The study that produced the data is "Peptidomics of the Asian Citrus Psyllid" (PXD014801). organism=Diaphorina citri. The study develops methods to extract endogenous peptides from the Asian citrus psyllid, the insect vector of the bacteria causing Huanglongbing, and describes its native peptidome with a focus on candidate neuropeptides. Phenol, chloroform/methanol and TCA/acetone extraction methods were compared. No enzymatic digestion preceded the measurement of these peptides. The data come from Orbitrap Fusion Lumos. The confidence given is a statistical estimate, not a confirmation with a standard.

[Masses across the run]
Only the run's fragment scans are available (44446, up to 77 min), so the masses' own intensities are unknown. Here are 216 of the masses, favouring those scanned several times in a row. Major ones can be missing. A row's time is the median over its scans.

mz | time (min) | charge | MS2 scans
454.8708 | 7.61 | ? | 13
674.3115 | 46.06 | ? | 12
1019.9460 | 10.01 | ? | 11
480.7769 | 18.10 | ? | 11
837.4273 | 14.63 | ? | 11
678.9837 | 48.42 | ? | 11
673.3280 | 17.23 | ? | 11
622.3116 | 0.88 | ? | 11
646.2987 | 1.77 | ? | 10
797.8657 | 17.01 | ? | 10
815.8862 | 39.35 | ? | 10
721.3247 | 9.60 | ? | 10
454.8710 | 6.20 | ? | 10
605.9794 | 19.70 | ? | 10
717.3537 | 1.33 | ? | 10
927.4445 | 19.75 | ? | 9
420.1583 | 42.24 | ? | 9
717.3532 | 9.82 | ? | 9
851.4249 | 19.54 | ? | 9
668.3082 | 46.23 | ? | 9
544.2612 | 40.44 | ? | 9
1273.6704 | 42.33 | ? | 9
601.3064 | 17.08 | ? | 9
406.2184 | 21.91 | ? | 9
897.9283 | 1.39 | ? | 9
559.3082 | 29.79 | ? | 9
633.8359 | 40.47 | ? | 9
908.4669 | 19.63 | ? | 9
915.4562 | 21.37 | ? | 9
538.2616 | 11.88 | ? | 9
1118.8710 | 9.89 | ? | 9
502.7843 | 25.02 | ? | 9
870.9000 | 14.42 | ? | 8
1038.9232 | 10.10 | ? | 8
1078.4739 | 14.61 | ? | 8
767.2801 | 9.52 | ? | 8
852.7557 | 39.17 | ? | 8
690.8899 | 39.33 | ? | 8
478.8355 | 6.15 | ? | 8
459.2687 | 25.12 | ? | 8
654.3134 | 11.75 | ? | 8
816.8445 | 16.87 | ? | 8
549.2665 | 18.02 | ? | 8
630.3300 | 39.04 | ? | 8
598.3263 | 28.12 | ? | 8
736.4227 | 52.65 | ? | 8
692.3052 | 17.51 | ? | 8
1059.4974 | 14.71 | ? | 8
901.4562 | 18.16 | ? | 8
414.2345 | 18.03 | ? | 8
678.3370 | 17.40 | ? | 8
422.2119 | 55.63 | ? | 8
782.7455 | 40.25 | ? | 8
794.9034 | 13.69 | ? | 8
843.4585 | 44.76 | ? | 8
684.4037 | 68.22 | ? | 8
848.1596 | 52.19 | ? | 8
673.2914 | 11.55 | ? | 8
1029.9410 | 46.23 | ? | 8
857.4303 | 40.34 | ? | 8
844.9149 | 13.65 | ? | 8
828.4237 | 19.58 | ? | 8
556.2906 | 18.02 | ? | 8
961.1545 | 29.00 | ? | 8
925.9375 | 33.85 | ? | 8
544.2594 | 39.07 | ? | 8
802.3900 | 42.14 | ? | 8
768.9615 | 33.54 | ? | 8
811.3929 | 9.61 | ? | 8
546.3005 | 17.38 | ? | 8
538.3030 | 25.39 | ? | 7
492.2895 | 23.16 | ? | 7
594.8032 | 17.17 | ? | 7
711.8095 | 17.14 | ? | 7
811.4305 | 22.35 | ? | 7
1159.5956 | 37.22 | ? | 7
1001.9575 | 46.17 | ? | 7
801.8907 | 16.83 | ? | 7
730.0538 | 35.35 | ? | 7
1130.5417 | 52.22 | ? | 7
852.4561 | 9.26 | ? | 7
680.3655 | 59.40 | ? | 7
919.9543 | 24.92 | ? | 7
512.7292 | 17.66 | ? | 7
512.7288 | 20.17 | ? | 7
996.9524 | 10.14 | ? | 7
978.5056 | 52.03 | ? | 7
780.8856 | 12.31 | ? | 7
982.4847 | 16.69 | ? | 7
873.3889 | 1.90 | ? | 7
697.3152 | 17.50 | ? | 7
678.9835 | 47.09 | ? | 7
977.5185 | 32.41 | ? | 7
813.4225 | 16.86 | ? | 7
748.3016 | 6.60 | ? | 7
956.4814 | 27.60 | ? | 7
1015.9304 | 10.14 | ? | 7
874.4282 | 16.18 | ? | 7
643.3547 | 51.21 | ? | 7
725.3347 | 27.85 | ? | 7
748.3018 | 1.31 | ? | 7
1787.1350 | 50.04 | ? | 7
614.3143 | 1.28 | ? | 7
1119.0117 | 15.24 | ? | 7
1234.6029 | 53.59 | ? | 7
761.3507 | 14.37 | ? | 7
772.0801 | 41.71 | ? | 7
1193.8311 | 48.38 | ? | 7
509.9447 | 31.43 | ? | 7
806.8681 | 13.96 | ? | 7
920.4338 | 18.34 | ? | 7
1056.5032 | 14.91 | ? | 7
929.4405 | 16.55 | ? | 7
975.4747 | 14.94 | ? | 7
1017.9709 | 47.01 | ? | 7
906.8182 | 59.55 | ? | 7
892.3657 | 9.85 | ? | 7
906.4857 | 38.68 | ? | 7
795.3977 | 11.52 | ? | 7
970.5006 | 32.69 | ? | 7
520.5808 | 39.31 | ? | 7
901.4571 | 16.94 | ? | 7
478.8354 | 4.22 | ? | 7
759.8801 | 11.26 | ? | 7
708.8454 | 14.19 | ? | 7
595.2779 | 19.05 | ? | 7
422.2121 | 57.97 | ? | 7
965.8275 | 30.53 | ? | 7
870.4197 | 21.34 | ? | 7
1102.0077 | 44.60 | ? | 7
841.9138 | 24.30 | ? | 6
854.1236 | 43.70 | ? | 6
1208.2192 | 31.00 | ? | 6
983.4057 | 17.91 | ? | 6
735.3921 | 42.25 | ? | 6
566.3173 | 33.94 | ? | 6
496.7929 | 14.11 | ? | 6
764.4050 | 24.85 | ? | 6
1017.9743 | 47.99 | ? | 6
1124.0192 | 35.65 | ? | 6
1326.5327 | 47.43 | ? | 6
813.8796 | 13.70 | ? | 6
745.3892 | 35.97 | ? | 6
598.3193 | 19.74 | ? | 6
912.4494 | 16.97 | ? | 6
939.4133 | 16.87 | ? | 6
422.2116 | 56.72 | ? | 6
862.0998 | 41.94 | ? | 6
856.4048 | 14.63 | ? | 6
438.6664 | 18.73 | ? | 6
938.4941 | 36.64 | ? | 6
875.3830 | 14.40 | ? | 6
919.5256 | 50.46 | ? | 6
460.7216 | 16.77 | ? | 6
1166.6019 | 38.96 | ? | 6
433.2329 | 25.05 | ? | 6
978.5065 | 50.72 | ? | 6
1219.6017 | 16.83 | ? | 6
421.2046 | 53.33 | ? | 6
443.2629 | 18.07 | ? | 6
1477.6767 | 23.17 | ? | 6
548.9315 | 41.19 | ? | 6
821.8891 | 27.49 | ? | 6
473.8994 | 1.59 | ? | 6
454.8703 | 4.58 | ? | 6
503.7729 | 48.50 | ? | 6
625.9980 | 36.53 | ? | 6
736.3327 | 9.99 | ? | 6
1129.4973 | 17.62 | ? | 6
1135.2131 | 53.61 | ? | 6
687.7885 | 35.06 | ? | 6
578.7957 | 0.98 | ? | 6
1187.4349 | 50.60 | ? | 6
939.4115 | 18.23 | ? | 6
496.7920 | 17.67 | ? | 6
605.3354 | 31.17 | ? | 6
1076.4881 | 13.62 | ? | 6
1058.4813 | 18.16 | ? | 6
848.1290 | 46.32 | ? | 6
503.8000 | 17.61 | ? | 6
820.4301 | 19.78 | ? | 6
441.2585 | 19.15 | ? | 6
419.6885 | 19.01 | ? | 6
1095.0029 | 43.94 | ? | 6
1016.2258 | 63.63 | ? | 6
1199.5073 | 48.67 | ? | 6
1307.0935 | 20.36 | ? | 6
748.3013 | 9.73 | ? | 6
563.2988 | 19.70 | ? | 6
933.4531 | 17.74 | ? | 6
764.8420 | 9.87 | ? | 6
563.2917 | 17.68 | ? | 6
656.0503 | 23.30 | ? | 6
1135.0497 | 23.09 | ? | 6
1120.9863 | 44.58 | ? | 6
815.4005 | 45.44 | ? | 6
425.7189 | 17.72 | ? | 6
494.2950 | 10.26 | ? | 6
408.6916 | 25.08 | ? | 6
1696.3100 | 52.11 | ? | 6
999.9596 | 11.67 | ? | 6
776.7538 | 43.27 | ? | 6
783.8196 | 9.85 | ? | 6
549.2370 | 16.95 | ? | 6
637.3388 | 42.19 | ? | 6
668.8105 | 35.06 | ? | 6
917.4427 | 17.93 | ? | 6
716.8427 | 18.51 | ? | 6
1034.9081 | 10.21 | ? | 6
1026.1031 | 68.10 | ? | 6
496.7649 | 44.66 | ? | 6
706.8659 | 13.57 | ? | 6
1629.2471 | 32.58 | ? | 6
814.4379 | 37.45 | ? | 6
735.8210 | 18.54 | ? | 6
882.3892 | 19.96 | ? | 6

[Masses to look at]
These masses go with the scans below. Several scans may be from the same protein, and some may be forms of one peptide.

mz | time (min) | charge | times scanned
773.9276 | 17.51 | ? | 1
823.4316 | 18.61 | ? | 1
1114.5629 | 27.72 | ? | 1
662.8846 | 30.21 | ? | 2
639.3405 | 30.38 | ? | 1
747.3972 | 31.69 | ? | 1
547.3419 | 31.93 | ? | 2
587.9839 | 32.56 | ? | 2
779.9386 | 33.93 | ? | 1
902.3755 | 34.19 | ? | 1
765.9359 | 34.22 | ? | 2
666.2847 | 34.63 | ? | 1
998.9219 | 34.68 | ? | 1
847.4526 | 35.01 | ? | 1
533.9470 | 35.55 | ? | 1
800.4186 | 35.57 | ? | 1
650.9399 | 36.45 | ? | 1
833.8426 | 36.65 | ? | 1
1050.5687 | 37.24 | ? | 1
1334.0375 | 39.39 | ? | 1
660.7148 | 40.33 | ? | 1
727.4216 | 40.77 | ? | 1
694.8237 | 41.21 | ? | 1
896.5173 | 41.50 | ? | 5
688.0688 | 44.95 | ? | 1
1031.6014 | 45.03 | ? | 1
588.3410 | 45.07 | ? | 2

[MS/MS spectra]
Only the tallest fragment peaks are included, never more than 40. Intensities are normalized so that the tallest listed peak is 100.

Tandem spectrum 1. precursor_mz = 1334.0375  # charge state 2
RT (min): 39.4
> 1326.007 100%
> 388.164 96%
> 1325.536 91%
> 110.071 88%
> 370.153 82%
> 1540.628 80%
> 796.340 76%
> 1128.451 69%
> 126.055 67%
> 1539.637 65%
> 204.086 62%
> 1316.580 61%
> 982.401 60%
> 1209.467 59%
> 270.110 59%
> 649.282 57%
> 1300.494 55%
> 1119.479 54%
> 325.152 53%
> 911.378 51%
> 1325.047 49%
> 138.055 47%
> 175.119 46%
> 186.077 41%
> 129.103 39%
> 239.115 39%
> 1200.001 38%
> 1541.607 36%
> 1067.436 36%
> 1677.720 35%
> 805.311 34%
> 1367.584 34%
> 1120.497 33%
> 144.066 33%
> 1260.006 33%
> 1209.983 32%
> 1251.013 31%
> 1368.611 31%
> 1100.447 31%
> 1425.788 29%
Peak identities: 388.164 [y3 +HTM] | 649.282 [y6 +GGF] | 796.340 [y7 +F] | 911.378 [y8 +D] | 982.401 [y9 +A] | 1119.479 [y10 +H] | 1367.584 [y12 +TF] | 1539.637 [y14 +GD] | 270.110 [b3 +GPD] | 805.311 [b8] | 1128.451 [b10 +WH] | 1300.494 [b12 +GD] | 370.153 [y3-H2O] | 1200.001 [b22-H2O++] | 1100.447 [a10] | 1325.047 [prec-H2O++] | 1325.536 [prec-NH3++] | 239.115 [internal HT] | 110.071 [Imm-H] | 1540.628 [y14 isotope]
Matches:
1) GPDMTSTDWHGDTFHADFGGFHTM: 90%
From: Uncharacterized protein LOC103514327 (LOC103514327, A0A1S3DB91)

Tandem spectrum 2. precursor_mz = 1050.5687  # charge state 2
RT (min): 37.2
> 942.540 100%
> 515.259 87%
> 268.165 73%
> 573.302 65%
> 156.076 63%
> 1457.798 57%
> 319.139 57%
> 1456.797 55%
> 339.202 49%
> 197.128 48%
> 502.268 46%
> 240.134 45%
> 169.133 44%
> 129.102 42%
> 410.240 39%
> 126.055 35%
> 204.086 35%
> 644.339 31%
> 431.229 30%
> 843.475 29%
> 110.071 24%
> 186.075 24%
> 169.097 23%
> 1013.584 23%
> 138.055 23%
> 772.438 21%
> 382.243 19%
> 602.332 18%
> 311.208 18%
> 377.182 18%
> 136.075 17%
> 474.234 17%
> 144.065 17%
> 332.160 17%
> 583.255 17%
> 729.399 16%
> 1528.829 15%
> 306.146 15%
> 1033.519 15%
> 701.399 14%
Peak identities: 156.076 [y1 +H] | 319.139 [y2 +Y] | 515.259 [y4 +PV] | 1456.797 [y14] | 240.134 [b3 +AAP] | 339.202 [b4 +V] | 410.240 [b5 +A] | 573.302 [b6 +Y] | 644.339 [b7 +A] | 311.208 [a4] | 382.243 [a5] | 268.165 [internal APV] | 306.146 [internal AYA] | 332.160 [internal YAP] | 377.182 [internal AYAA] | 431.229 [internal PVAY] | 474.234 [internal PAYAA] | 502.268 [internal PVAYA] | 602.332 [internal PAYAAK] | 110.071 [Imm-H] | 136.075 [Imm-Y] | 1457.798 [y14 isotope]
Matches:
1) AAPVAYAPAYAAKVAAVPVYH: 90%
From: Cuticle protein 7-like (LOC103519424, A0A1S3DIR9)

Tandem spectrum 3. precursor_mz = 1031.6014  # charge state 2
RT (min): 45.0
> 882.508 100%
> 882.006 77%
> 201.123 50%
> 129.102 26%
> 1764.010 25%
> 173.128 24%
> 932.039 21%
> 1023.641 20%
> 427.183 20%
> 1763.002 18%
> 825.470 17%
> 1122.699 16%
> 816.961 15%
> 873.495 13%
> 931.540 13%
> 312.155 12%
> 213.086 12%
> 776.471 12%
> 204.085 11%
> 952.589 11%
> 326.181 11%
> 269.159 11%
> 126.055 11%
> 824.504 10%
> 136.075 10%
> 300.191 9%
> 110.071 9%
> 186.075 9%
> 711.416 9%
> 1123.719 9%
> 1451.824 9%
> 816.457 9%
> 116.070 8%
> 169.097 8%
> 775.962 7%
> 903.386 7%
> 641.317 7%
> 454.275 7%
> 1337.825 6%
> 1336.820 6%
Peak identities: 269.159 [y2 +HI] | 326.181 [y3 +G] | 454.275 [y4 +K] | 711.416 [y6 +KE] | 824.504 [y7 +L] | 952.589 [y8 +K] | 1023.641 [y9 +A] | 1122.699 [y10 +V] | 1336.820 [y12 +TL] | 775.962 [y14++ +VD] | 1763.002 [y16 +PD] | 882.006 [y16++] | 931.540 [y17++ +V] | 201.123 [b2 +SI] | 300.191 [b3 +V] | 873.495 [y16-NH3++] | 173.128 [a2] | 213.086 [internal PD] | 312.155 [internal VPD] | 427.183 [internal PDVD] | 641.317 [internal PDVDTL] | 110.071 [Imm-H] | 882.508 [y16++ isotope] | 932.039 [y17++ isotope] | 1337.825 [y12 isotope] | 1764.010 [y16 isotope]
Matches:
1) SIVPDVDTLVAKLKEKGHI: 99%
From: Electron transfer flavoprotein subunit beta (LOC103518880, A0A1S4EMQ4)

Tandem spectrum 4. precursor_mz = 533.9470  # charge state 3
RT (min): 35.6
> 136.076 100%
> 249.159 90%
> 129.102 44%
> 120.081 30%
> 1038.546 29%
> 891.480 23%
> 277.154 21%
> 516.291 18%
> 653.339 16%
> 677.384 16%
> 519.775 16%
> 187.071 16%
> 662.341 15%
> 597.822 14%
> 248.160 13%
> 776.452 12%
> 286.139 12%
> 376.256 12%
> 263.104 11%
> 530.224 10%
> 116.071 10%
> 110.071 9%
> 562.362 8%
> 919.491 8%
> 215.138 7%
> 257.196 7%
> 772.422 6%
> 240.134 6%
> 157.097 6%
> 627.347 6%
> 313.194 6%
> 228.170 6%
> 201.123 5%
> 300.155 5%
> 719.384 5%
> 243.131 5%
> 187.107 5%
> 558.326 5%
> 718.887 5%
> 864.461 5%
Peak identities: 248.160 [y2 +KT] | 376.256 [y3 +K] | 562.362 [y5 +SV] | 677.384 [y6 +D] | 776.452 [y7 +V] | 891.480 [y8 +D] | 1038.546 [y9 +F] | 519.775 [y9++] | 597.822 [y11++ +GV] | 662.341 [y12++ +E] | 718.887 [y13++ +L] | 277.154 [b2 +YL] | 116.071 [y2-NH3++] | 653.339 [y12-H2O++] | 249.159 [a2] | 129.102 [internal GV-CO] | 157.097 [internal GV] | 187.071 [internal EG] | 187.107 [internal SV] | 228.170 [internal VK] | 257.196 [internal KK] | 263.104 [internal FD] | 286.139 [internal EGV] | 300.155 [internal LEG] | 120.081 [Imm-F] | 136.076 [Imm-Y] | 719.384 [y13++ isotope]
Matches:
1) YLEGVFDVDSVKKT: 99%
From: Uncharacterized protein LOC103510457 isoform X1 (LOC103510457, A0A1S4ECX3)

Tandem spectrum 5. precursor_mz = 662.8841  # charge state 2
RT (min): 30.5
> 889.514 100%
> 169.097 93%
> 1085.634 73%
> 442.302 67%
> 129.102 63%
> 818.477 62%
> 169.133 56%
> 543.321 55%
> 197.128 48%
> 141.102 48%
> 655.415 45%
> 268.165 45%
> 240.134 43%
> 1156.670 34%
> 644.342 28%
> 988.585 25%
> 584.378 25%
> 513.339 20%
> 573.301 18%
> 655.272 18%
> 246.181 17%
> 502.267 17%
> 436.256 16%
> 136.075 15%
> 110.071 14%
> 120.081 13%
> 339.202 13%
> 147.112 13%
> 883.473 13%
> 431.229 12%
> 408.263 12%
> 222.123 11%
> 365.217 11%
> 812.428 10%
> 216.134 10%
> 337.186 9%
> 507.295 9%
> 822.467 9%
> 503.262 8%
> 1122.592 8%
Peak identities: 147.112 [y1 +K] | 246.181 [y2 +V] | 442.302 [y4 +PV] | 513.339 [y5 +A] | 584.378 [y6 +A] | 655.415 [y7 +A] | 818.477 [y8 +Y] | 889.514 [y9 +A] | 988.585 [y10 +V] | 1085.634 [y11 +P] | 543.321 [y11++] | 1156.670 [y12 +A] | 169.097 [b2 +AP] | 240.134 [b3 +A] | 337.186 [b4 +P] | 436.256 [b5 +V] | 507.295 [b6 +A] | 812.428 [b9 +YAA] | 883.473 [b10 +A] | 129.102 [y1-H2O] | 222.123 [b3-H2O] | 141.102 [a2] | 408.263 [a5] | 169.133 [internal PV-CO] | 197.128 [internal PV] | 268.165 [internal APV] | 339.202 [internal APVA] | 365.217 [internal PAPV] | 431.229 [internal PVAY] | 502.267 [internal PVAYA] | 573.301 [internal PVAYAA] | 136.075 [Imm-Y]
Matches:
1) APAPVAYAAAPVVK: 99%
From: Cuticle protein 7-like (LOC103519424, A0A1S3DIR9)

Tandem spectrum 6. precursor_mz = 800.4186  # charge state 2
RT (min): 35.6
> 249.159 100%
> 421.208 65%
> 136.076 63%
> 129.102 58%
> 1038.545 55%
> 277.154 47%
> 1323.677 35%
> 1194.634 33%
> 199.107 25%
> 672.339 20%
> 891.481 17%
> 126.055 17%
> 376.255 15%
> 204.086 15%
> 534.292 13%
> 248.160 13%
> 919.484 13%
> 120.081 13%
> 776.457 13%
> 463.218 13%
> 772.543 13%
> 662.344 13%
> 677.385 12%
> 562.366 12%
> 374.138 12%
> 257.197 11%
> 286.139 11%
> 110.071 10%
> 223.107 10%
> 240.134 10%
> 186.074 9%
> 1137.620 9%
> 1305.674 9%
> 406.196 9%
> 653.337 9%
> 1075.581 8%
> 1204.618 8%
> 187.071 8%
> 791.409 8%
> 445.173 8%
The same neutral mass as scan 4, at another charge and at about the same time. Recurring here: that scan's b2, y2, y3, y6, y7, y8, y9 and y12++.
Peak identities: 248.160 [y2 +KT] | 376.255 [y3 +K] | 677.385 [y6 +DSV] | 776.457 [y7 +V] | 891.481 [y8 +D] | 1038.545 [y9 +F] | 1137.620 [y10 +V] | 1194.634 [y11 +G] | 1323.677 [y12 +E] | 662.344 [y12++] | 277.154 [b2 +YL] | 406.196 [b3 +E] | 463.218 [b4 +G] | 1305.674 [y12-H2O] | 653.337 [y12-H2O++] | 249.159 [a2] | 791.409 [prec-H2O++] | 187.071 [internal EG] | 257.197 [internal KK] | 286.139 [internal EGV] | 120.081 [Imm-F] | 136.076 [Imm-Y]
Matches:
1) YLEGVFDVDSVKKT: 99%
From: Uncharacterized protein LOC103510457 isoform X1 (LOC103510457, A0A1S4ECX3)

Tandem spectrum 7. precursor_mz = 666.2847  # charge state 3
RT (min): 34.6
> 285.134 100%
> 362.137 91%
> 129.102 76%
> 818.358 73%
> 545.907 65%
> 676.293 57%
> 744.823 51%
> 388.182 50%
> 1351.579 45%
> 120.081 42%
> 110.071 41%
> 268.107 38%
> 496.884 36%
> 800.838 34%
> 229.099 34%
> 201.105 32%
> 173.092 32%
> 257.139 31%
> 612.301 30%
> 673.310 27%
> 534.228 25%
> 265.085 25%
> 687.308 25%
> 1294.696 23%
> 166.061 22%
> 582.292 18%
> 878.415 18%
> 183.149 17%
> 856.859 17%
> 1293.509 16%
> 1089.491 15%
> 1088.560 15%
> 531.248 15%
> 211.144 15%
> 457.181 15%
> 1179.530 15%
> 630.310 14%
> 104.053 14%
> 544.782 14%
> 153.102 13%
Peak identities: 265.085 [y2 +MD] | 362.137 [y3 +P] | 856.859 [y15++] | 285.134 [b2 +FH] | 457.181 [b4 +GD] | 1179.530 [b10] | 687.308 [b12++ +GH] | 818.358 [b14++ +FD] | 257.139 [a2] | 104.053 [Imm-M] | 110.071 [Imm-H] | 120.081 [Imm-F]
Matches:
1) FHGDTFNRGFGHFDPMD: 90%
From: Uncharacterized protein LOC103514327 (LOC103514327, A0A1S3DB91)

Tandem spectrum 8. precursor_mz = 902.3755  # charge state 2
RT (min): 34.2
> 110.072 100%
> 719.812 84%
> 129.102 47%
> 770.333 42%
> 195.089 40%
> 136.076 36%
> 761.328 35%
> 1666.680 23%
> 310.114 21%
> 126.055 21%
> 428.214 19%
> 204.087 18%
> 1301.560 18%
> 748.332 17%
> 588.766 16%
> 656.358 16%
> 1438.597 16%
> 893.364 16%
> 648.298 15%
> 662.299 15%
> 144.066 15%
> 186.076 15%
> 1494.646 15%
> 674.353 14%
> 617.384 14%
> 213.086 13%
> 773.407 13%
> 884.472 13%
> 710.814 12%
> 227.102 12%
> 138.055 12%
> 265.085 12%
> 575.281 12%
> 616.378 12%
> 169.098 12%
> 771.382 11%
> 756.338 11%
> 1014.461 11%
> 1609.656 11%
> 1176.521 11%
Peak identities: 265.085 [y2 +MD] | 1494.646 [y13] | 1609.656 [y14 +D] | 1666.680 [y15 +G] | 195.089 [b2 +HG] | 310.114 [b3 +D] | 1176.521 [b11] | 588.766 [b11++] | 662.299 [b12++ +F] | 1438.597 [b13 +D] | 719.812 [b13++] | 770.333 [b14++ +T] | 710.814 [b13-H2O++] | 761.328 [b14-H2O++] | 893.364 [prec-H2O++] | 110.072 [Imm-H]
Matches:
1) HGDTFSRGFGNFDTMD: 90%
From: Uncharacterized protein LOC103514327 (LOC103514327, A0A1S3DB91)

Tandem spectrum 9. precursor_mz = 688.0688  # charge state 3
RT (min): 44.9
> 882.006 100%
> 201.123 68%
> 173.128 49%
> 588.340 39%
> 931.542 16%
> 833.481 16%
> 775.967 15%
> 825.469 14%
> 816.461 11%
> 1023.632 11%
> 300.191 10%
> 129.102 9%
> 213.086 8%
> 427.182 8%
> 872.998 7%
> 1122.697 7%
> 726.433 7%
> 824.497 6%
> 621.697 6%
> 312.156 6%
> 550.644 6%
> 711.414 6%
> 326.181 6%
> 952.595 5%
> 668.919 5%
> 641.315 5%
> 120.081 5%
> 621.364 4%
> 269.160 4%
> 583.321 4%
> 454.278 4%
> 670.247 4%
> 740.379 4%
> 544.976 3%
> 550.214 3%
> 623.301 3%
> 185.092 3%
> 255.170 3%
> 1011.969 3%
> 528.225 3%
The same neutral mass as scan 3, in a different charge state and at about the same time. Recurring here: that scan's y6, y7, y8, y9, y10, y14++, y16++ and y17++.
Peak identities: 269.160 [y2 +HI] | 326.181 [y3 +G] | 454.278 [y4 +K] | 583.321 [y5 +E] | 711.414 [y6 +K] | 824.497 [y7 +L] | 952.595 [y8 +K] | 1023.632 [y9 +A] | 1122.697 [y10 +V] | 668.919 [y12++ +TL] | 726.433 [y13++ +D] | 775.967 [y14++ +V] | 833.481 [y15++ +D] | 882.006 [y16++ +P] | 588.340 [y16+++] | 931.542 [y17++ +V] | 621.364 [y17+++] | 201.123 [b2 +SI] | 300.191 [b3 +V] | 872.998 [y16-H2O++] | 173.128 [a2] | 185.092 [internal PD-CO] | 213.086 [internal PD] | 312.156 [internal VPD] | 427.182 [internal PDVD] | 641.315 [internal PDVDTL] | 621.697 [y17+++ isotope]
Matches:
1) SIVPDVDTLVAKLKEKGHI: 99%
From: Electron transfer flavoprotein subunit beta (LOC103518880, A0A1S4EMQ4)

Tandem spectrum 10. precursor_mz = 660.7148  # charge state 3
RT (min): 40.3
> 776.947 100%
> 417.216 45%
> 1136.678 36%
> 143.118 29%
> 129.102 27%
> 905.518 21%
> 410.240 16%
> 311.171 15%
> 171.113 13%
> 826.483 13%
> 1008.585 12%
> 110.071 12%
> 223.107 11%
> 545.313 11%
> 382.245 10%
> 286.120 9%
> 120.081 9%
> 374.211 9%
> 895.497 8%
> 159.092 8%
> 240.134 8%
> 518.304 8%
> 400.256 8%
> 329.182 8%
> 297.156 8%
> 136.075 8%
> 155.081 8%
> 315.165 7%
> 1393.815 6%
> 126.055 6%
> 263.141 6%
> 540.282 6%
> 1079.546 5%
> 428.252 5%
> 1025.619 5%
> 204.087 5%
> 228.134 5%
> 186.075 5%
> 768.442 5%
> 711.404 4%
Peak identities: 263.141 [y2 +ML] | 417.216 [y4 +PG] | 545.313 [y5 +K] | 776.947 [y15++] | 826.483 [y16++ +V] | 905.518 [y18++ +GT] | 171.113 [b2 +GI] | 228.134 [b3 +G] | 329.182 [b4 +T] | 428.252 [b5 +V] | 311.171 [b4-H2O] | 410.240 [b5-H2O] | 143.118 [a2] | 400.256 [a5] | 155.081 [internal PG] | 286.120 [internal PGM]
Matches:
1) GIGTVPVGRVETGVIKPGML: 90%
From: Elongation factor 1-alpha (LOC103514985, A0A1S3DCE5)

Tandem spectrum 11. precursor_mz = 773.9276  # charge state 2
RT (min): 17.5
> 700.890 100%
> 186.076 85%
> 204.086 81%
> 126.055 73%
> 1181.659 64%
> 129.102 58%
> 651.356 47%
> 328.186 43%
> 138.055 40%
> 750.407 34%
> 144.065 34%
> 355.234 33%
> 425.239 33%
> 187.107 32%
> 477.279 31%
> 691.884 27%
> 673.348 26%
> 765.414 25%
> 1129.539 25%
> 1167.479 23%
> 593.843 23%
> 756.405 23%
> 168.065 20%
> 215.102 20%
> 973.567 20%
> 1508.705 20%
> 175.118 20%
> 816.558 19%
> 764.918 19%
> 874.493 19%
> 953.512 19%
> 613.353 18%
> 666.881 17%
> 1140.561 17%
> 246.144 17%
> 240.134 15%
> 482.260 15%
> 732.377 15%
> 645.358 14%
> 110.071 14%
Peak identities: 246.144 [y2 +VQ] | 645.358 [y6] | 874.493 [y8 +TK] | 973.567 [y9 +V] | 666.881 [y13++] | 215.102 [b2 +DV] | 673.348 [b7] | 651.356 [b13++] | 700.890 [b14++ +V] | 691.884 [b14-H2O++] | 187.107 [a2] | 764.918 [prec-H2O++] | 765.414 [prec-NH3++]
Matches:
1) DVSSGKVTKAAEKVQ: 90%
From: Elongation factor 1-alpha (LOC103514985, A0A1S3DCE5)

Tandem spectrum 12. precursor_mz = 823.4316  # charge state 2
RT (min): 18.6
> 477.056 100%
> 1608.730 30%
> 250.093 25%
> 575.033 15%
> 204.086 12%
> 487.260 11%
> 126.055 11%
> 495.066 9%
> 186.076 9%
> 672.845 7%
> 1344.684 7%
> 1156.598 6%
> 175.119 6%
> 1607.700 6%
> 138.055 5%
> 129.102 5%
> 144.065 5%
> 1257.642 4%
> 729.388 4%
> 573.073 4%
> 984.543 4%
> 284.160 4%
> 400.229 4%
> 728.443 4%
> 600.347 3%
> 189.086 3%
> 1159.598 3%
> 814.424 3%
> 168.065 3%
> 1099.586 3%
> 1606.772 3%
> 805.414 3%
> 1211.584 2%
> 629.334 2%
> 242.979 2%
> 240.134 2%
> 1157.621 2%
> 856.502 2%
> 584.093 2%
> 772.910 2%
Peak identities: 175.119 [y1 +R] | 400.229 [y3 +PQ] | 487.260 [y4 +S] | 600.347 [y5 +I] | 728.443 [y6 +K] | 856.502 [y7 +Q] | 984.543 [y8 +Q] | 1099.586 [y9 +D] | 1156.598 [y10 +G] | 1257.642 [y11 +T] | 629.334 [y11++] | 1344.684 [y12 +S] | 672.845 [y12++] | 729.388 [y13++ +I] | 772.910 [y14++ +S] | 189.086 [b2 +TS] | 1159.598 [b11] | 284.160 [b3-H2O] | 814.424 [prec-H2O++]
Matches:
1) TSISTGDQQKISPQR: 99%
From: Facilitated trehalose transporter Tret1-2 homolog isoform X1 (LOC103505098, A0A3Q0IJ59)

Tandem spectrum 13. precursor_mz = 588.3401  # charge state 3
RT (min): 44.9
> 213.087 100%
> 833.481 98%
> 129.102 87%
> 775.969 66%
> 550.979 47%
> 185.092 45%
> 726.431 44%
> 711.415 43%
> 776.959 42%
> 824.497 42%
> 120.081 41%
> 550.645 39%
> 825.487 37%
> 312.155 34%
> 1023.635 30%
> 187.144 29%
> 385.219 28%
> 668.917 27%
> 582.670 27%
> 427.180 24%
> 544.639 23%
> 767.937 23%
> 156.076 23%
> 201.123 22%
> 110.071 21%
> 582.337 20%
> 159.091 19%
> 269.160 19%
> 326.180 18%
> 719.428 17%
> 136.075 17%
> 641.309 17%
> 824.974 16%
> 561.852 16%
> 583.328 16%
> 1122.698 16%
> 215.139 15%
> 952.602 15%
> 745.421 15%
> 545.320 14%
Relative to scan 9, the neutral mass is about 299.19 Da lighter. The peaks in common include that scan's y7, y8, y9, y10, y12++, y13++, y14++ and y15++.
Peak identities: 269.160 [y2 +HI] | 326.180 [y3 +G] | 583.328 [y5 +EK] | 711.415 [y6 +K] | 824.497 [y7 +L] | 952.602 [y8 +K] | 1023.635 [y9 +A] | 1122.698 [y10 +V] | 561.852 [y10++] | 668.917 [y12++ +TL] | 726.431 [y13++ +D] | 775.969 [y14++ +V] | 833.481 [y15++ +D] | 213.087 [b2 +PD] | 312.155 [b3 +V] | 427.180 [b4 +D] | 641.309 [b6 +TL] | 719.428 [b13++] | 824.974 [y15-NH3++] | 185.092 [a2] | 582.337 [prec-H2O+++] | 582.670 [prec-NH3+++] | 187.144 [internal TL-CO] | 215.139 [internal TL] | 110.071 [Imm-H]
Matches:
1) PDVDTLVAKLKEKGHI: 99%
From: Electron transfer flavoprotein subunit beta (LOC103518880, A0A1S4EMQ4)

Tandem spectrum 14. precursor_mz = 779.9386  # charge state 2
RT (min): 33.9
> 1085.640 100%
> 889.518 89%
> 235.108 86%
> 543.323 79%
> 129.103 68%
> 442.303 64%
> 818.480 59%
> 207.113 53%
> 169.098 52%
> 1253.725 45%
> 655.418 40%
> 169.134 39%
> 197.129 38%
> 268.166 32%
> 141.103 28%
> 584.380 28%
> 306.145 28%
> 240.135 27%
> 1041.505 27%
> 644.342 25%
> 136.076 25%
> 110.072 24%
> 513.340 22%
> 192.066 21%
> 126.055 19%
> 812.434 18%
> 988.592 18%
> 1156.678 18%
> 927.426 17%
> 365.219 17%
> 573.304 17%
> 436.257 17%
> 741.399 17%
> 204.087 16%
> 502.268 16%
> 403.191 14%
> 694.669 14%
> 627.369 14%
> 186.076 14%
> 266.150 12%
Compared with scan 5, the neutral mass is about 234.11 Da heavier. Recurring here: that scan's y6, y7, y8, y9, y10, y11, y11++ and y12. Shifted by that mass: scan 5's b6 to 741.399 (b8 here).
Peak identities: 442.303 [y4] | 513.340 [y5 +A] | 584.380 [y6 +A] | 655.418 [y7 +A] | 818.480 [y8 +Y] | 889.518 [y9 +A] | 988.592 [y10 +V] | 1085.640 [y11 +P] | 543.323 [y11++] | 1156.678 [y12 +A] | 1253.725 [y13 +P] | 627.369 [y13++] | 235.108 [b2 +AY] | 306.145 [b3 +A] | 741.399 [b8] | 129.103 [y1-H2O] | 207.113 [a2] | 141.103 [internal AP-CO] | 169.098 [internal AP] | 169.134 [internal PV-CO] | 197.129 [internal PV] | 240.135 [internal APA] | 266.150 [internal PAP] | 268.166 [internal APV] | 365.219 [internal PAPV] | 436.257 [internal PAPVA] | 502.268 [internal PVAYA] | 573.304 [internal PVAYAA] | 136.076 [Imm-Y]
Matches:
1) AYAPAPVAYAAAPVVK: 99%
From: Cuticle protein 7-like (LOC103519424, A0A1S3DIR9)

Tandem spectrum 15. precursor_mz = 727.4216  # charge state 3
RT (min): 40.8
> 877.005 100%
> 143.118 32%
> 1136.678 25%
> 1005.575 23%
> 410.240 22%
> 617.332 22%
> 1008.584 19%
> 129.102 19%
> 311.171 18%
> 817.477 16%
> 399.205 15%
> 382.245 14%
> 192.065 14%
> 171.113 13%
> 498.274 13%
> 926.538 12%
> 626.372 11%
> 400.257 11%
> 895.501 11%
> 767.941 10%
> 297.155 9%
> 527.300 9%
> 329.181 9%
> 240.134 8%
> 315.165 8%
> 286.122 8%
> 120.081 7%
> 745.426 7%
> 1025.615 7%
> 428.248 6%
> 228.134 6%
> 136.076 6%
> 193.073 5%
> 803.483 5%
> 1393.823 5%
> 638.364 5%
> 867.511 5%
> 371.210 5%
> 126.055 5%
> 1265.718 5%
Relative to scan 10, this peptide measures about 200.12 Da heavier. The peaks in common include scan 10's b2, b3, b4 and b5. Moved by the same mass, divided by the ion's charge: scan 10's y4 to 617.332 (y6 here), y5 to 745.426 (y7 here), y15++ to 877.005 (y17++ here), y16++ to 926.538 (y18++ here), y18++ to 1005.575 (y20++ here).
Peak identities: 617.332 [y6] | 745.426 [y7 +K] | 877.005 [y17++] | 926.538 [y18++ +V] | 1005.575 [y20++ +GT] | 171.113 [b2 +GI] | 228.134 [b3 +G] | 329.181 [b4 +T] | 428.248 [b5 +V] | 311.171 [b4-H2O] | 410.240 [b5-H2O] | 143.118 [a2] | 400.257 [a5] | 286.122 [internal PGM] | 399.205 [internal PGML] | 498.274 [internal PGMLV] | 638.364 [internal PVGRVE]
Matches:
1) GIGTVPVGRVETGVIKPGMLVT: 90%
From: Elongation factor 1-alpha (LOC103514985, A0A1S3DCE5)

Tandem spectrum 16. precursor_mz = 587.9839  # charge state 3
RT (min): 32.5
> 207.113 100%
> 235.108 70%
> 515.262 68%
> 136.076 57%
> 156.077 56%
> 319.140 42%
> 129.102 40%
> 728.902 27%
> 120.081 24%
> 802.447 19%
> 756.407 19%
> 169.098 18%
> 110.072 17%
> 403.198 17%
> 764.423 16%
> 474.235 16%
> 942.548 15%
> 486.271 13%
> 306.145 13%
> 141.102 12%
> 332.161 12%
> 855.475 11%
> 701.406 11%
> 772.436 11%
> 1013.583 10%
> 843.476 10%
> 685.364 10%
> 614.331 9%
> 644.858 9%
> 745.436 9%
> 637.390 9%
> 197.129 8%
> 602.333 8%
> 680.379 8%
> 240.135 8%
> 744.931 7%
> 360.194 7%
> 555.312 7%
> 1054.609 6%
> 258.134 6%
Against scan 2, the neutral mass is about 338.19 Da lighter. Recurring here: scan 2's y1, y2 and y4. Shifted by that mass: that scan's b6 to 235.108 (b2 here), b7 to 306.145 (b3 here).
Peak identities: 156.077 [y1 +H] | 319.140 [y2 +Y] | 515.262 [y4 +PV] | 258.134 [y4++] | 614.331 [y5 +V] | 685.364 [y6 +A] | 756.407 [y7 +A] | 855.475 [y8 +V] | 1054.609 [y10 +AK] | 644.858 [y12++ +YA] | 680.379 [y13++ +A] | 728.902 [y14++ +P] | 486.271 [y14+++] | 764.423 [y15++ +A] | 235.108 [b2 +AY] | 306.145 [b3 +A] | 403.198 [b4 +P] | 474.235 [b5 +A] | 207.113 [a2] | 141.102 [internal AP-CO] | 169.098 [internal AP] | 197.129 [internal VP] | 240.135 [internal APA] | 332.161 [internal YAP] | 360.194 [internal PVY] | 602.333 [internal PAYAAK] | 110.072 [Imm-H] | 136.076 [Imm-Y]
Matches:
1) AYAPAYAAKVAAVPVYH: 99%
From: Cuticle protein 7-like (LOC103519424, A0A1S3DIR9)

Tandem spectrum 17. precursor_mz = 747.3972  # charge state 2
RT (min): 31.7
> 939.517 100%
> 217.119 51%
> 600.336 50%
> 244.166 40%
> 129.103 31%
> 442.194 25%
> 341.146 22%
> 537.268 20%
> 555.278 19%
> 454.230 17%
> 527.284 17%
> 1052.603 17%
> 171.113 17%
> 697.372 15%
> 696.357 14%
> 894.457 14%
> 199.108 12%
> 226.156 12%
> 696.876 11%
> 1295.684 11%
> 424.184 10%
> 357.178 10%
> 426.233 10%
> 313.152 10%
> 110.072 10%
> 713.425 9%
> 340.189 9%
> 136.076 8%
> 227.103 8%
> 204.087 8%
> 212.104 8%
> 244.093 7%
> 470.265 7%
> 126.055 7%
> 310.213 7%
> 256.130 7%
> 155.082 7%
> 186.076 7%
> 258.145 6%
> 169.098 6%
Peak identities: 244.166 [y2 +PK] | 600.336 [y6] | 713.425 [y7 +I] | 939.517 [y9 +PE] | 470.265 [y9++] | 1052.603 [y10 +L] | 1295.684 [y13 +GGE] | 696.876 [y14++ +P] | 199.108 [b2 +TP] | 256.130 [b3 +G] | 313.152 [b4 +G] | 442.194 [b5 +E] | 555.278 [b6 +L] | 894.457 [b9 +PEI] | 129.103 [y1-H2O] | 226.156 [y2-H2O] | 424.184 [b5-H2O] | 537.268 [b6-H2O] | 171.113 [a2] | 527.284 [a6] | 155.082 [internal PG] | 169.098 [internal AP] | 212.104 [internal PGG] | 227.103 [internal PE] | 244.093 [internal GGE] | 340.189 [internal ELP] | 341.146 [internal PGGE] | 357.178 [internal GGEL] | 454.230 [internal PGGEL] | 697.372 [y14++ isotope]
Matches:
1) TPGGELPEIPSTAPK: 99%
From: Charged multivesicular body protein 4c isoform X1 (LOC103507316, A0A1S3CXS3)

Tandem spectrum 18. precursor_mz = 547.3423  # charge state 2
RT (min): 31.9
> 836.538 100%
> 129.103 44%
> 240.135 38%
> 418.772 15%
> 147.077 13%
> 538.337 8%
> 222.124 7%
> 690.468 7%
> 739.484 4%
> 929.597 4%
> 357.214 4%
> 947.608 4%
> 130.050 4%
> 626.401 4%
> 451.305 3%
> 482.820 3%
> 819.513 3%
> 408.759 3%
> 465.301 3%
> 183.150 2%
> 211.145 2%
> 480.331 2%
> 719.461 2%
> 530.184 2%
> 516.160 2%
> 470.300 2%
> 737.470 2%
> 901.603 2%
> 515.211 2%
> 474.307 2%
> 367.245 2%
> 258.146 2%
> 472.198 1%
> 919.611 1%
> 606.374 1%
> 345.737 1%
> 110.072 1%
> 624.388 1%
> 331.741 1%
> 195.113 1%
Peak identities: 147.077 [y1 +Q] | 357.214 [y3 +PL] | 470.300 [y4 +L] | 626.401 [y5 +R] | 739.484 [y6 +L] | 836.538 [y7 +P] | 418.772 [y7++] | 482.820 [y8++ +K] | 258.146 [b2 +EK] | 624.388 [b5 +PLR] | 737.470 [b6 +L] | 947.608 [b8 +PL] | 474.307 [b8++] | 130.050 [y1-NH3] | 819.513 [y7-NH3] | 240.135 [b2-H2O] | 606.374 [b5-H2O] | 719.461 [b6-H2O] | 408.759 [b7-H2O++] | 929.597 [b8-H2O] | 465.301 [b8-H2O++] | 919.611 [a8] | 538.337 [prec-H2O++] | 183.150 [internal PL-CO] | 211.145 [internal PL] | 367.245 [internal PLR] | 480.331 [internal PLRL] | 690.468 [internal PLRLPL]
Matches:
1) EKPLRLPLQ: 99%
From: Elongation factor 1-alpha (LOC103514985, A0A1S3DCE5)

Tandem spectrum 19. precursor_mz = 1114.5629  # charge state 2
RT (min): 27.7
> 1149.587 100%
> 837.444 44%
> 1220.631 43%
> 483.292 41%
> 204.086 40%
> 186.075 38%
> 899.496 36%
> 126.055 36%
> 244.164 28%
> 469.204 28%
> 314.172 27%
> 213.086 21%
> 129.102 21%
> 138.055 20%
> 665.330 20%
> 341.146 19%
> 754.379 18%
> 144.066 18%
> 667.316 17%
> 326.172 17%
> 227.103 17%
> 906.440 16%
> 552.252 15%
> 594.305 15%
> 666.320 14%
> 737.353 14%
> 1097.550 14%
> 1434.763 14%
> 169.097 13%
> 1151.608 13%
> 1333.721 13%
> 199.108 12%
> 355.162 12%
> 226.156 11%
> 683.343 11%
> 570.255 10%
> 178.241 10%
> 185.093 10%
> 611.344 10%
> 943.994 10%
Peak identities: 244.164 [y2 +PK] | 483.292 [y5 +PAA] | 611.344 [y6 +Q] | 837.444 [y8 +PE] | 1149.587 [y11 +PSQ] | 1220.631 [y12 +A] | 1333.721 [y13 +L] | 1434.763 [y14 +T] | 213.086 [b2 +DP] | 326.172 [b3 +I] | 666.320 [b6 +PEN] | 129.102 [y1-H2O] | 226.156 [y2-H2O] | 185.093 [a2] | 169.097 [internal AP] | 199.108 [internal PE-CO] | 227.103 [internal PE] | 341.146 [internal PEN] | 355.162 [internal QPE] | 469.204 [internal PENQ] | 570.255 [internal PENQT]
Matches:
1) DPIPENQTLAPSQPEQPAAPK: 99%
From: Probable elongation factor 1-delta (LOC103512639, A0A3Q0IZY7)

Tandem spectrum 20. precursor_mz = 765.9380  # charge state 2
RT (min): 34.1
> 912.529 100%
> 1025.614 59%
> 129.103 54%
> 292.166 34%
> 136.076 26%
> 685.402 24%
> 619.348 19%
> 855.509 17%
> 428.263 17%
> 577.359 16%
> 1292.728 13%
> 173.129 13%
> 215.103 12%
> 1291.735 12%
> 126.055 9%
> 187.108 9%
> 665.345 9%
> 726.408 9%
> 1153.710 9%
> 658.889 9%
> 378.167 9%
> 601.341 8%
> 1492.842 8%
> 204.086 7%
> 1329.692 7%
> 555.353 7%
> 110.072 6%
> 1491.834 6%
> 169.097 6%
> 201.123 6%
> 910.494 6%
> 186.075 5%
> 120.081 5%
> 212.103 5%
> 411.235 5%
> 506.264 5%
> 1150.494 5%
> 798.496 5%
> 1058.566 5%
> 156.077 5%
Peak identities: 428.263 [y4] | 685.402 [y7 +GTV] | 855.509 [y9 +GI] | 912.529 [y10 +G] | 1025.614 [y11 +I] | 1153.710 [y12 +K] | 577.359 [y12++] | 658.889 [y13++ +Y] | 215.103 [b2 +DV] | 378.167 [b3 +Y] | 506.264 [b4 +K] | 619.348 [b5 +I] | 411.235 [y4-NH3] | 601.341 [b5-H2O] | 187.108 [a2] | 173.129 [internal TV-CO] | 201.123 [internal TV] | 292.166 [internal YK] | 136.076 [Imm-Y]
Matches:
1) DVYKIGGIGTVPVGR: 99%
From: Elongation factor 1-alpha (LOC103514985, A0A1S3DCE5)

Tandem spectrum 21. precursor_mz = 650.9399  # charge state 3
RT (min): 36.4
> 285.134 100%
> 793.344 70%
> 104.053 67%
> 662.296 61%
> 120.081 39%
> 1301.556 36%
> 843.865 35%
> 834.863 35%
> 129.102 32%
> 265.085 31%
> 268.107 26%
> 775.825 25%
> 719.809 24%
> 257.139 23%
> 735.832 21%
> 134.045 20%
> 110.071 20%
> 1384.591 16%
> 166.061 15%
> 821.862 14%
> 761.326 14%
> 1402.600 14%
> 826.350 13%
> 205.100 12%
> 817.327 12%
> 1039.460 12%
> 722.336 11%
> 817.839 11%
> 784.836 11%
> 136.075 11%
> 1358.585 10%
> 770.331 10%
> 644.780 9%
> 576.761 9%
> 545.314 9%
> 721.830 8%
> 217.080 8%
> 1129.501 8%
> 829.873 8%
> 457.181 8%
Against scan 8, this peptide measures about 147.06 Da heavier. The peaks in common include that scan's y2. Shifted by that mass, divided by the ion's charge: scan 8's b3 to 457.181 (b4 here), b11++ to 662.296 (b12++ here), b12++ to 735.832 (b13++ here), b13++ to 793.344 (b14++ here), b14++ to 843.865 (b15++ here).
Peak identities: 134.045 [y1 +D] | 265.085 [y2 +M] | 285.134 [b2 +FH] | 457.181 [b4 +GD] | 576.761 [b10++] | 662.296 [b12++ +GN] | 735.832 [b13++ +F] | 793.344 [b14++ +D] | 843.865 [b15++ +T] | 784.836 [b14-NH3++] | 834.863 [b15-H2O++] | 257.139 [a2] | 217.080 [internal DT] | 104.053 [Imm-M] | 110.071 [Imm-H] | 120.081 [Imm-F]
Matches:
1) FHGDTFSRGFGNFDTMD: 99%
From: Uncharacterized protein LOC103514327 (LOC103514327, A0A1S3DB91)

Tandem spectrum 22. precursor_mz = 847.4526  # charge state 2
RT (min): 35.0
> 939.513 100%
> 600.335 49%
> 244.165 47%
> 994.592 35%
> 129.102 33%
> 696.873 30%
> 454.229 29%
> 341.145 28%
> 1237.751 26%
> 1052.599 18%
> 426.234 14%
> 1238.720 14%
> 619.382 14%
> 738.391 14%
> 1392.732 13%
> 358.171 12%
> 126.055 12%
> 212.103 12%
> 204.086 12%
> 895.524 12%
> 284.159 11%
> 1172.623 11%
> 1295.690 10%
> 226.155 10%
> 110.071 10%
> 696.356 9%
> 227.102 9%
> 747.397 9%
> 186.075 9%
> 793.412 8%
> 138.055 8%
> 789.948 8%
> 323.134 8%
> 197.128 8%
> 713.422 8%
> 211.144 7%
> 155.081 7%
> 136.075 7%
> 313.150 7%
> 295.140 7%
Compared with scan 17, this peptide measures about 200.11 Da heavier. The peaks in common include that scan's y2, y6, y7, y9, y10, y13 and y14++.
Peak identities: 244.165 [y2 +PK] | 600.335 [y6] | 713.422 [y7 +I] | 939.513 [y9 +PE] | 1052.599 [y10 +L] | 1295.690 [y13 +GGE] | 1392.732 [y14 +P] | 696.873 [y14++] | 747.397 [y15++ +T] | 129.102 [y1-H2O] | 226.155 [y2-H2O] | 738.391 [y15-H2O++] | 284.159 [b3-H2O] | 155.081 [internal PG] | 211.144 [internal LP] | 212.103 [internal PGG] | 227.102 [internal PE] | 313.150 [internal TPGG] | 341.145 [internal PGGE] | 454.229 [internal PGGEL]
Matches:
1) LSTPGGELPEIPSTAPK: 99%
From: Charged multivesicular body protein 4c isoform X1 (LOC103507316, A0A1S3CXS3)

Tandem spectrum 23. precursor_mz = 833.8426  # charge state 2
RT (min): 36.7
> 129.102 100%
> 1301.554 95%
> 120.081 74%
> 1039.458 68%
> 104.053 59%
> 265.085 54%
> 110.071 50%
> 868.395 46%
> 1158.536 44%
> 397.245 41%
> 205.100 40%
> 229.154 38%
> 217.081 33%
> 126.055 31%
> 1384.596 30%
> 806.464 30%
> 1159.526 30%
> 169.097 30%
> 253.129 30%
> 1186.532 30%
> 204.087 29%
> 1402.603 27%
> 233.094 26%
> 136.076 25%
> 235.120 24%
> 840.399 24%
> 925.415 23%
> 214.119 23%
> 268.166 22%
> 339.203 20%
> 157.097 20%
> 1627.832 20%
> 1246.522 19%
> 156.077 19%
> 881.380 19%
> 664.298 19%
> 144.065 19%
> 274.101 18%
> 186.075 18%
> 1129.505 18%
Compared with scan 8, this peptide measures about 137.07 Da lighter. Recurring here: scan 8's y2. Moved by the same mass: scan 8's b11 to 1039.458 (b10 here), b13 to 1301.554 (b12 here).
Peak identities: 265.085 [y2 +MD] | 1246.522 [y11] | 274.101 [b3 +GDT] | 664.298 [b6 +FSR] | 868.395 [b8 +GF] | 925.415 [b9 +G] | 1039.458 [b10 +N] | 1186.532 [b11 +F] | 1301.554 [b12 +D] | 1402.603 [b13 +T] | 1384.596 [b13-H2O] | 840.399 [a8] | 1158.536 [a11] | 205.100 [internal TM-CO] | 217.081 [internal DT] | 233.094 [internal TM] | 104.053 [Imm-M] | 120.081 [Imm-F]
Matches:
1) GDTFSRGFGNFDTMD: 99%
From: Uncharacterized protein LOC103514327 (LOC103514327, A0A1S3DB91)

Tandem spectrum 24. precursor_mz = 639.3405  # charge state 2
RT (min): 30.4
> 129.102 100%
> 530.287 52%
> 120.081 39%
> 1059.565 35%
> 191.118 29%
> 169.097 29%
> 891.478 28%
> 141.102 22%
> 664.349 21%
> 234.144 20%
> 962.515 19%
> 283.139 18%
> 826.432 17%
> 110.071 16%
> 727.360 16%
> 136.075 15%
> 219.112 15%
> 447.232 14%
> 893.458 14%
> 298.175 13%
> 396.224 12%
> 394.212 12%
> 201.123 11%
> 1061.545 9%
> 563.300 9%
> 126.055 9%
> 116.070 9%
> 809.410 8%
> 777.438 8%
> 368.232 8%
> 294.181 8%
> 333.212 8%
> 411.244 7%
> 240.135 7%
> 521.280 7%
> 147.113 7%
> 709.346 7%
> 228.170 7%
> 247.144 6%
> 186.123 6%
Peak identities: 234.144 [y2 +KS] | 333.212 [y3 +V] | 563.300 [y5 +TE] | 664.349 [y6 +T] | 777.438 [y7 +L] | 891.478 [y8 +N] | 962.515 [y9 +A] | 1059.565 [y10 +P] | 530.287 [y10++] | 219.112 [b2 +FA] | 521.280 [y10-H2O++] | 191.118 [a2] | 141.102 [internal AP-CO] | 169.097 [internal AP] | 228.170 [internal VK] | 240.135 [internal APA] | 283.139 [internal PAN] | 396.224 [internal PANL] | 120.081 [Imm-F]
Matches:
1) FAPANLTTEVKS: 99%
From: Elongation factor 1-alpha (LOC103514985, A0A1S3DCE5)

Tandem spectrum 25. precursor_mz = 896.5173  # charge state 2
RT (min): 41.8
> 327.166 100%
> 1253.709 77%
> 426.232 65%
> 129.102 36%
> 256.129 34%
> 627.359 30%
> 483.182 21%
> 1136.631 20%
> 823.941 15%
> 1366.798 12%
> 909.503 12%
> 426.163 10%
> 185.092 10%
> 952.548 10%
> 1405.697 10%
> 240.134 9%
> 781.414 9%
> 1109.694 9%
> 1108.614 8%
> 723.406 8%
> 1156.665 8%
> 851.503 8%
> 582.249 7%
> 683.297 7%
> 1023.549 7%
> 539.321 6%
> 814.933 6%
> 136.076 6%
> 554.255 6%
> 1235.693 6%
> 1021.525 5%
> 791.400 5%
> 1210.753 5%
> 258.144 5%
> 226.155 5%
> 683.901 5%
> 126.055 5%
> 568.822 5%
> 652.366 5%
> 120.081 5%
Peak identities: 1156.665 [y11] | 1253.709 [y12 +P] | 627.359 [y12++] | 1366.798 [y13 +L] | 683.901 [y13++] | 185.092 [b2 +[Acetyl]-AA] | 256.129 [b3 +A] | 327.166 [b4 +A] | 426.232 [b5 +V] | 539.321 [b6 +L] | 1235.693 [y12-H2O] | 240.134 [internal EK-H2O] | 258.144 [internal EK] | 652.366 [internal PPTKDI]
Matches:
1) [Acetyl]-AAAAVLPPTKDIEKGGLV: 90%
From: Small ribosomal subunit protein uS10 (LOC103513610, Q0PXW2)

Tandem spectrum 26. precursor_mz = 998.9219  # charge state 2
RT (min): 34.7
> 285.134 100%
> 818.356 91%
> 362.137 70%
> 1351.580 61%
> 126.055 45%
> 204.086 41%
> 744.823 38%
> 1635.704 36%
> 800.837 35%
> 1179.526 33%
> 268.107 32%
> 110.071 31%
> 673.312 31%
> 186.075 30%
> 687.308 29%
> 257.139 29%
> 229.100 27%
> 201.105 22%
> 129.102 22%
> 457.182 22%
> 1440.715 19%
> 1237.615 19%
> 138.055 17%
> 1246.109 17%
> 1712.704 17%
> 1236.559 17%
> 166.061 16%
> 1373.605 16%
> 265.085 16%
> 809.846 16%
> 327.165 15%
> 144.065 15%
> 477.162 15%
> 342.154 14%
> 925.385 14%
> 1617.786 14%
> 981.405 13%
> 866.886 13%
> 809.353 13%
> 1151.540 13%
The same neutral mass as scan 7, at another charge and at about the same time. The peaks in common include scan 7's b2, b4, b10, b12++, b14++, y2 and y3.
Peak identities: 265.085 [y2 +MD] | 362.137 [y3 +P] | 477.162 [y4 +D] | 1712.704 [y15] | 925.385 [y16++ +H] | 285.134 [b2 +FH] | 342.154 [b3 +G] | 457.182 [b4 +D] | 1179.526 [b10] | 1236.559 [b11 +G] | 1373.605 [b12 +H] | 687.308 [b12++] | 1635.704 [b14 +FD] | 818.356 [b14++] | 866.886 [b15++ +P] | 809.353 [b14-H2O++] | 809.846 [b14-NH3++] | 257.139 [a2] | 1151.540 [a10] | 201.105 [internal PM-CO] | 229.100 [internal PM] | 110.071 [Imm-H]
Matches:
1) FHGDTFNRGFGHFDPMD: 99%
From: Uncharacterized protein LOC103514327 (LOC103514327, A0A1S3DB91)

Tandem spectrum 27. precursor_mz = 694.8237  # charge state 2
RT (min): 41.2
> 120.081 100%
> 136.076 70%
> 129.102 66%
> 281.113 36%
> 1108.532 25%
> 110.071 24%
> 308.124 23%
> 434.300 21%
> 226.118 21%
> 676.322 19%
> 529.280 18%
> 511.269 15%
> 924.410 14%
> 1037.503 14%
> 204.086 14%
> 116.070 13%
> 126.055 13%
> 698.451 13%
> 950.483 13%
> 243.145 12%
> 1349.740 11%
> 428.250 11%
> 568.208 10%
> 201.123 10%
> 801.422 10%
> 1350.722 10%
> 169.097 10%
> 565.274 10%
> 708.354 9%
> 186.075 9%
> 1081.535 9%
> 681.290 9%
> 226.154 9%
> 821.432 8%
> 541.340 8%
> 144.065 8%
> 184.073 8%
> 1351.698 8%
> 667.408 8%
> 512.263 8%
Peak identities: 281.113 [y2 +FD] | 708.354 [y6] | 821.432 [y7 +L] | 950.483 [y8 +E] | 1081.535 [y9 +M] | 308.124 [b3 +SGY] | 568.208 [b5 +ME] | 681.290 [b6 +L] | 924.410 [b8 +KD] | 1037.503 [b9 +L] | 1108.532 [b10 +A] | 428.250 [internal KDLA] | 120.081 [Imm-F] | 136.076 [Imm-Y]
Matches:
1) SGYMELKDLAFD: 99%
From: Trehalase (LOC103511933, A0A1S3D5U6)

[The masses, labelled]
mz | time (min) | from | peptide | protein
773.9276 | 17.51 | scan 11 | DVSSGKVTKAAEKVQ | Elongation factor 1-alpha (A0A1S3DCE5)
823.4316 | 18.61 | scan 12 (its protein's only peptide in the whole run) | TSISTGDQQKISPQR | Facilitated trehalose transporter Tret1-2 homolog isoform X1 (A0A3Q0IJ59) (rests on one peptide)
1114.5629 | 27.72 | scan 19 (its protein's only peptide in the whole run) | DPIPENQTLAPSQPEQPAAPK | Probable elongation factor 1-delta (A0A3Q0IZY7) (rests on one peptide)
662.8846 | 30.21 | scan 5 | APAPVAYAAAPVVK | Cuticle protein 7-like (A0A1S3DIR9)
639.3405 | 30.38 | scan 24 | FAPANLTTEVKS | Elongation factor 1-alpha (A0A1S3DCE5)
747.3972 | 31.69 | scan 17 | TPGGELPEIPSTAPK | Charged multivesicular body protein 4c isoform X1 (A0A1S3CXS3)
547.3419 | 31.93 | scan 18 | EKPLRLPLQ | Elongation factor 1-alpha (A0A1S3DCE5)
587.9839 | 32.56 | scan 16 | AYAPAYAAKVAAVPVYH | Cuticle protein 7-like (A0A1S3DIR9)
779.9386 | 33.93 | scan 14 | AYAPAPVAYAAAPVVK | Cuticle protein 7-like (A0A1S3DIR9)
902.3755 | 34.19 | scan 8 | HGDTFSRGFGNFDTMD | Uncharacterized protein LOC103514327 (A0A1S3DB91)
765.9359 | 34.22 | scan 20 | DVYKIGGIGTVPVGR | Elongation factor 1-alpha (A0A1S3DCE5)
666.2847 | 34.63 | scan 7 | FHGDTFNRGFGHFDPMD | Uncharacterized protein LOC103514327 (A0A1S3DB91)
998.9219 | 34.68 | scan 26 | FHGDTFNRGFGHFDPMD | Uncharacterized protein LOC103514327 (A0A1S3DB91)
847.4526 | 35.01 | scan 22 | LSTPGGELPEIPSTAPK | Charged multivesicular body protein 4c isoform X1 (A0A1S3CXS3)
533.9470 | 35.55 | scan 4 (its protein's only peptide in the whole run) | YLEGVFDVDSVKKT | Uncharacterized protein LOC103510457 isoform X1 (A0A1S4ECX3) (rests on one peptide)
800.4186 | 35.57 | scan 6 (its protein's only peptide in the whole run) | YLEGVFDVDSVKKT | Uncharacterized protein LOC103510457 isoform X1 (A0A1S4ECX3) (rests on one peptide)
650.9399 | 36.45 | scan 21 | FHGDTFSRGFGNFDTMD | Uncharacterized protein LOC103514327 (A0A1S3DB91)
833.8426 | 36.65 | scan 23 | GDTFSRGFGNFDTMD | Uncharacterized protein LOC103514327 (A0A1S3DB91)
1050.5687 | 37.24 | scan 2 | AAPVAYAPAYAAKVAAVPVYH | Cuticle protein 7-like (A0A1S3DIR9)
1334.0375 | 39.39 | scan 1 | GPDMTSTDWHGDTFHADFGGFHTM | Uncharacterized protein LOC103514327 (A0A1S3DB91)
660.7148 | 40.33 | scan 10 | GIGTVPVGRVETGVIKPGML | Elongation factor 1-alpha (A0A1S3DCE5)
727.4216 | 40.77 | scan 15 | GIGTVPVGRVETGVIKPGMLVT | Elongation factor 1-alpha (A0A1S3DCE5)
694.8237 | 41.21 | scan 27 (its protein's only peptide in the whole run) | SGYMELKDLAFD | Trehalase (A0A1S3D5U6) (rests on one peptide)
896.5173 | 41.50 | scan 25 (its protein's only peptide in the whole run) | [Acetyl]-AAAAVLPPTKDIEKGGLV | Small ribosomal subunit protein uS10 (Q0PXW2) (rests on one peptide)
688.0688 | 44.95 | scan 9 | SIVPDVDTLVAKLKEKGHI | Electron transfer flavoprotein subunit beta (A0A1S4EMQ4)
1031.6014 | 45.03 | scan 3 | SIVPDVDTLVAKLKEKGHI | Electron transfer flavoprotein subunit beta (A0A1S4EMQ4)
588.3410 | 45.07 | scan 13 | PDVDTLVAKLKEKGHI | Electron transfer flavoprotein subunit beta (A0A1S4EMQ4)

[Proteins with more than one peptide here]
- Scans 1, 7, 8, 21, 23 and 26: 5 peptides of Uncharacterized protein LOC103514327 (LOC103514327, A0A1S3DB91). These scans cover residues 287-303, 314-330 and 565-588 of its 589 residues.
- Scans 2, 5, 14 and 16: 4 peptides of Cuticle protein 7-like (LOC103519424, A0A1S3DIR9). These scans cover residues 24-53 and 173-193 of its 194 residues.
- Scans 3, 9 and 13: 2 peptides of Electron transfer flavoprotein subunit beta (LOC103518880, A0A1S4EMQ4). These scans cover residues 85-103 of its 103 residues.
- Scans 10, 11, 15, 18, 20 and 24: 6 peptides of Elongation factor 1-alpha (LOC103514985, A0A1S3DCE5). These scans cover residues 243-291 and 445-459 of its 462 residues.
- Scans 17 and 22: 2 peptides of Charged multivesicular body protein 4c isoform X1 (LOC103507316, A0A1S3CXS3). These scans cover residues 179-195 of its 221 residues.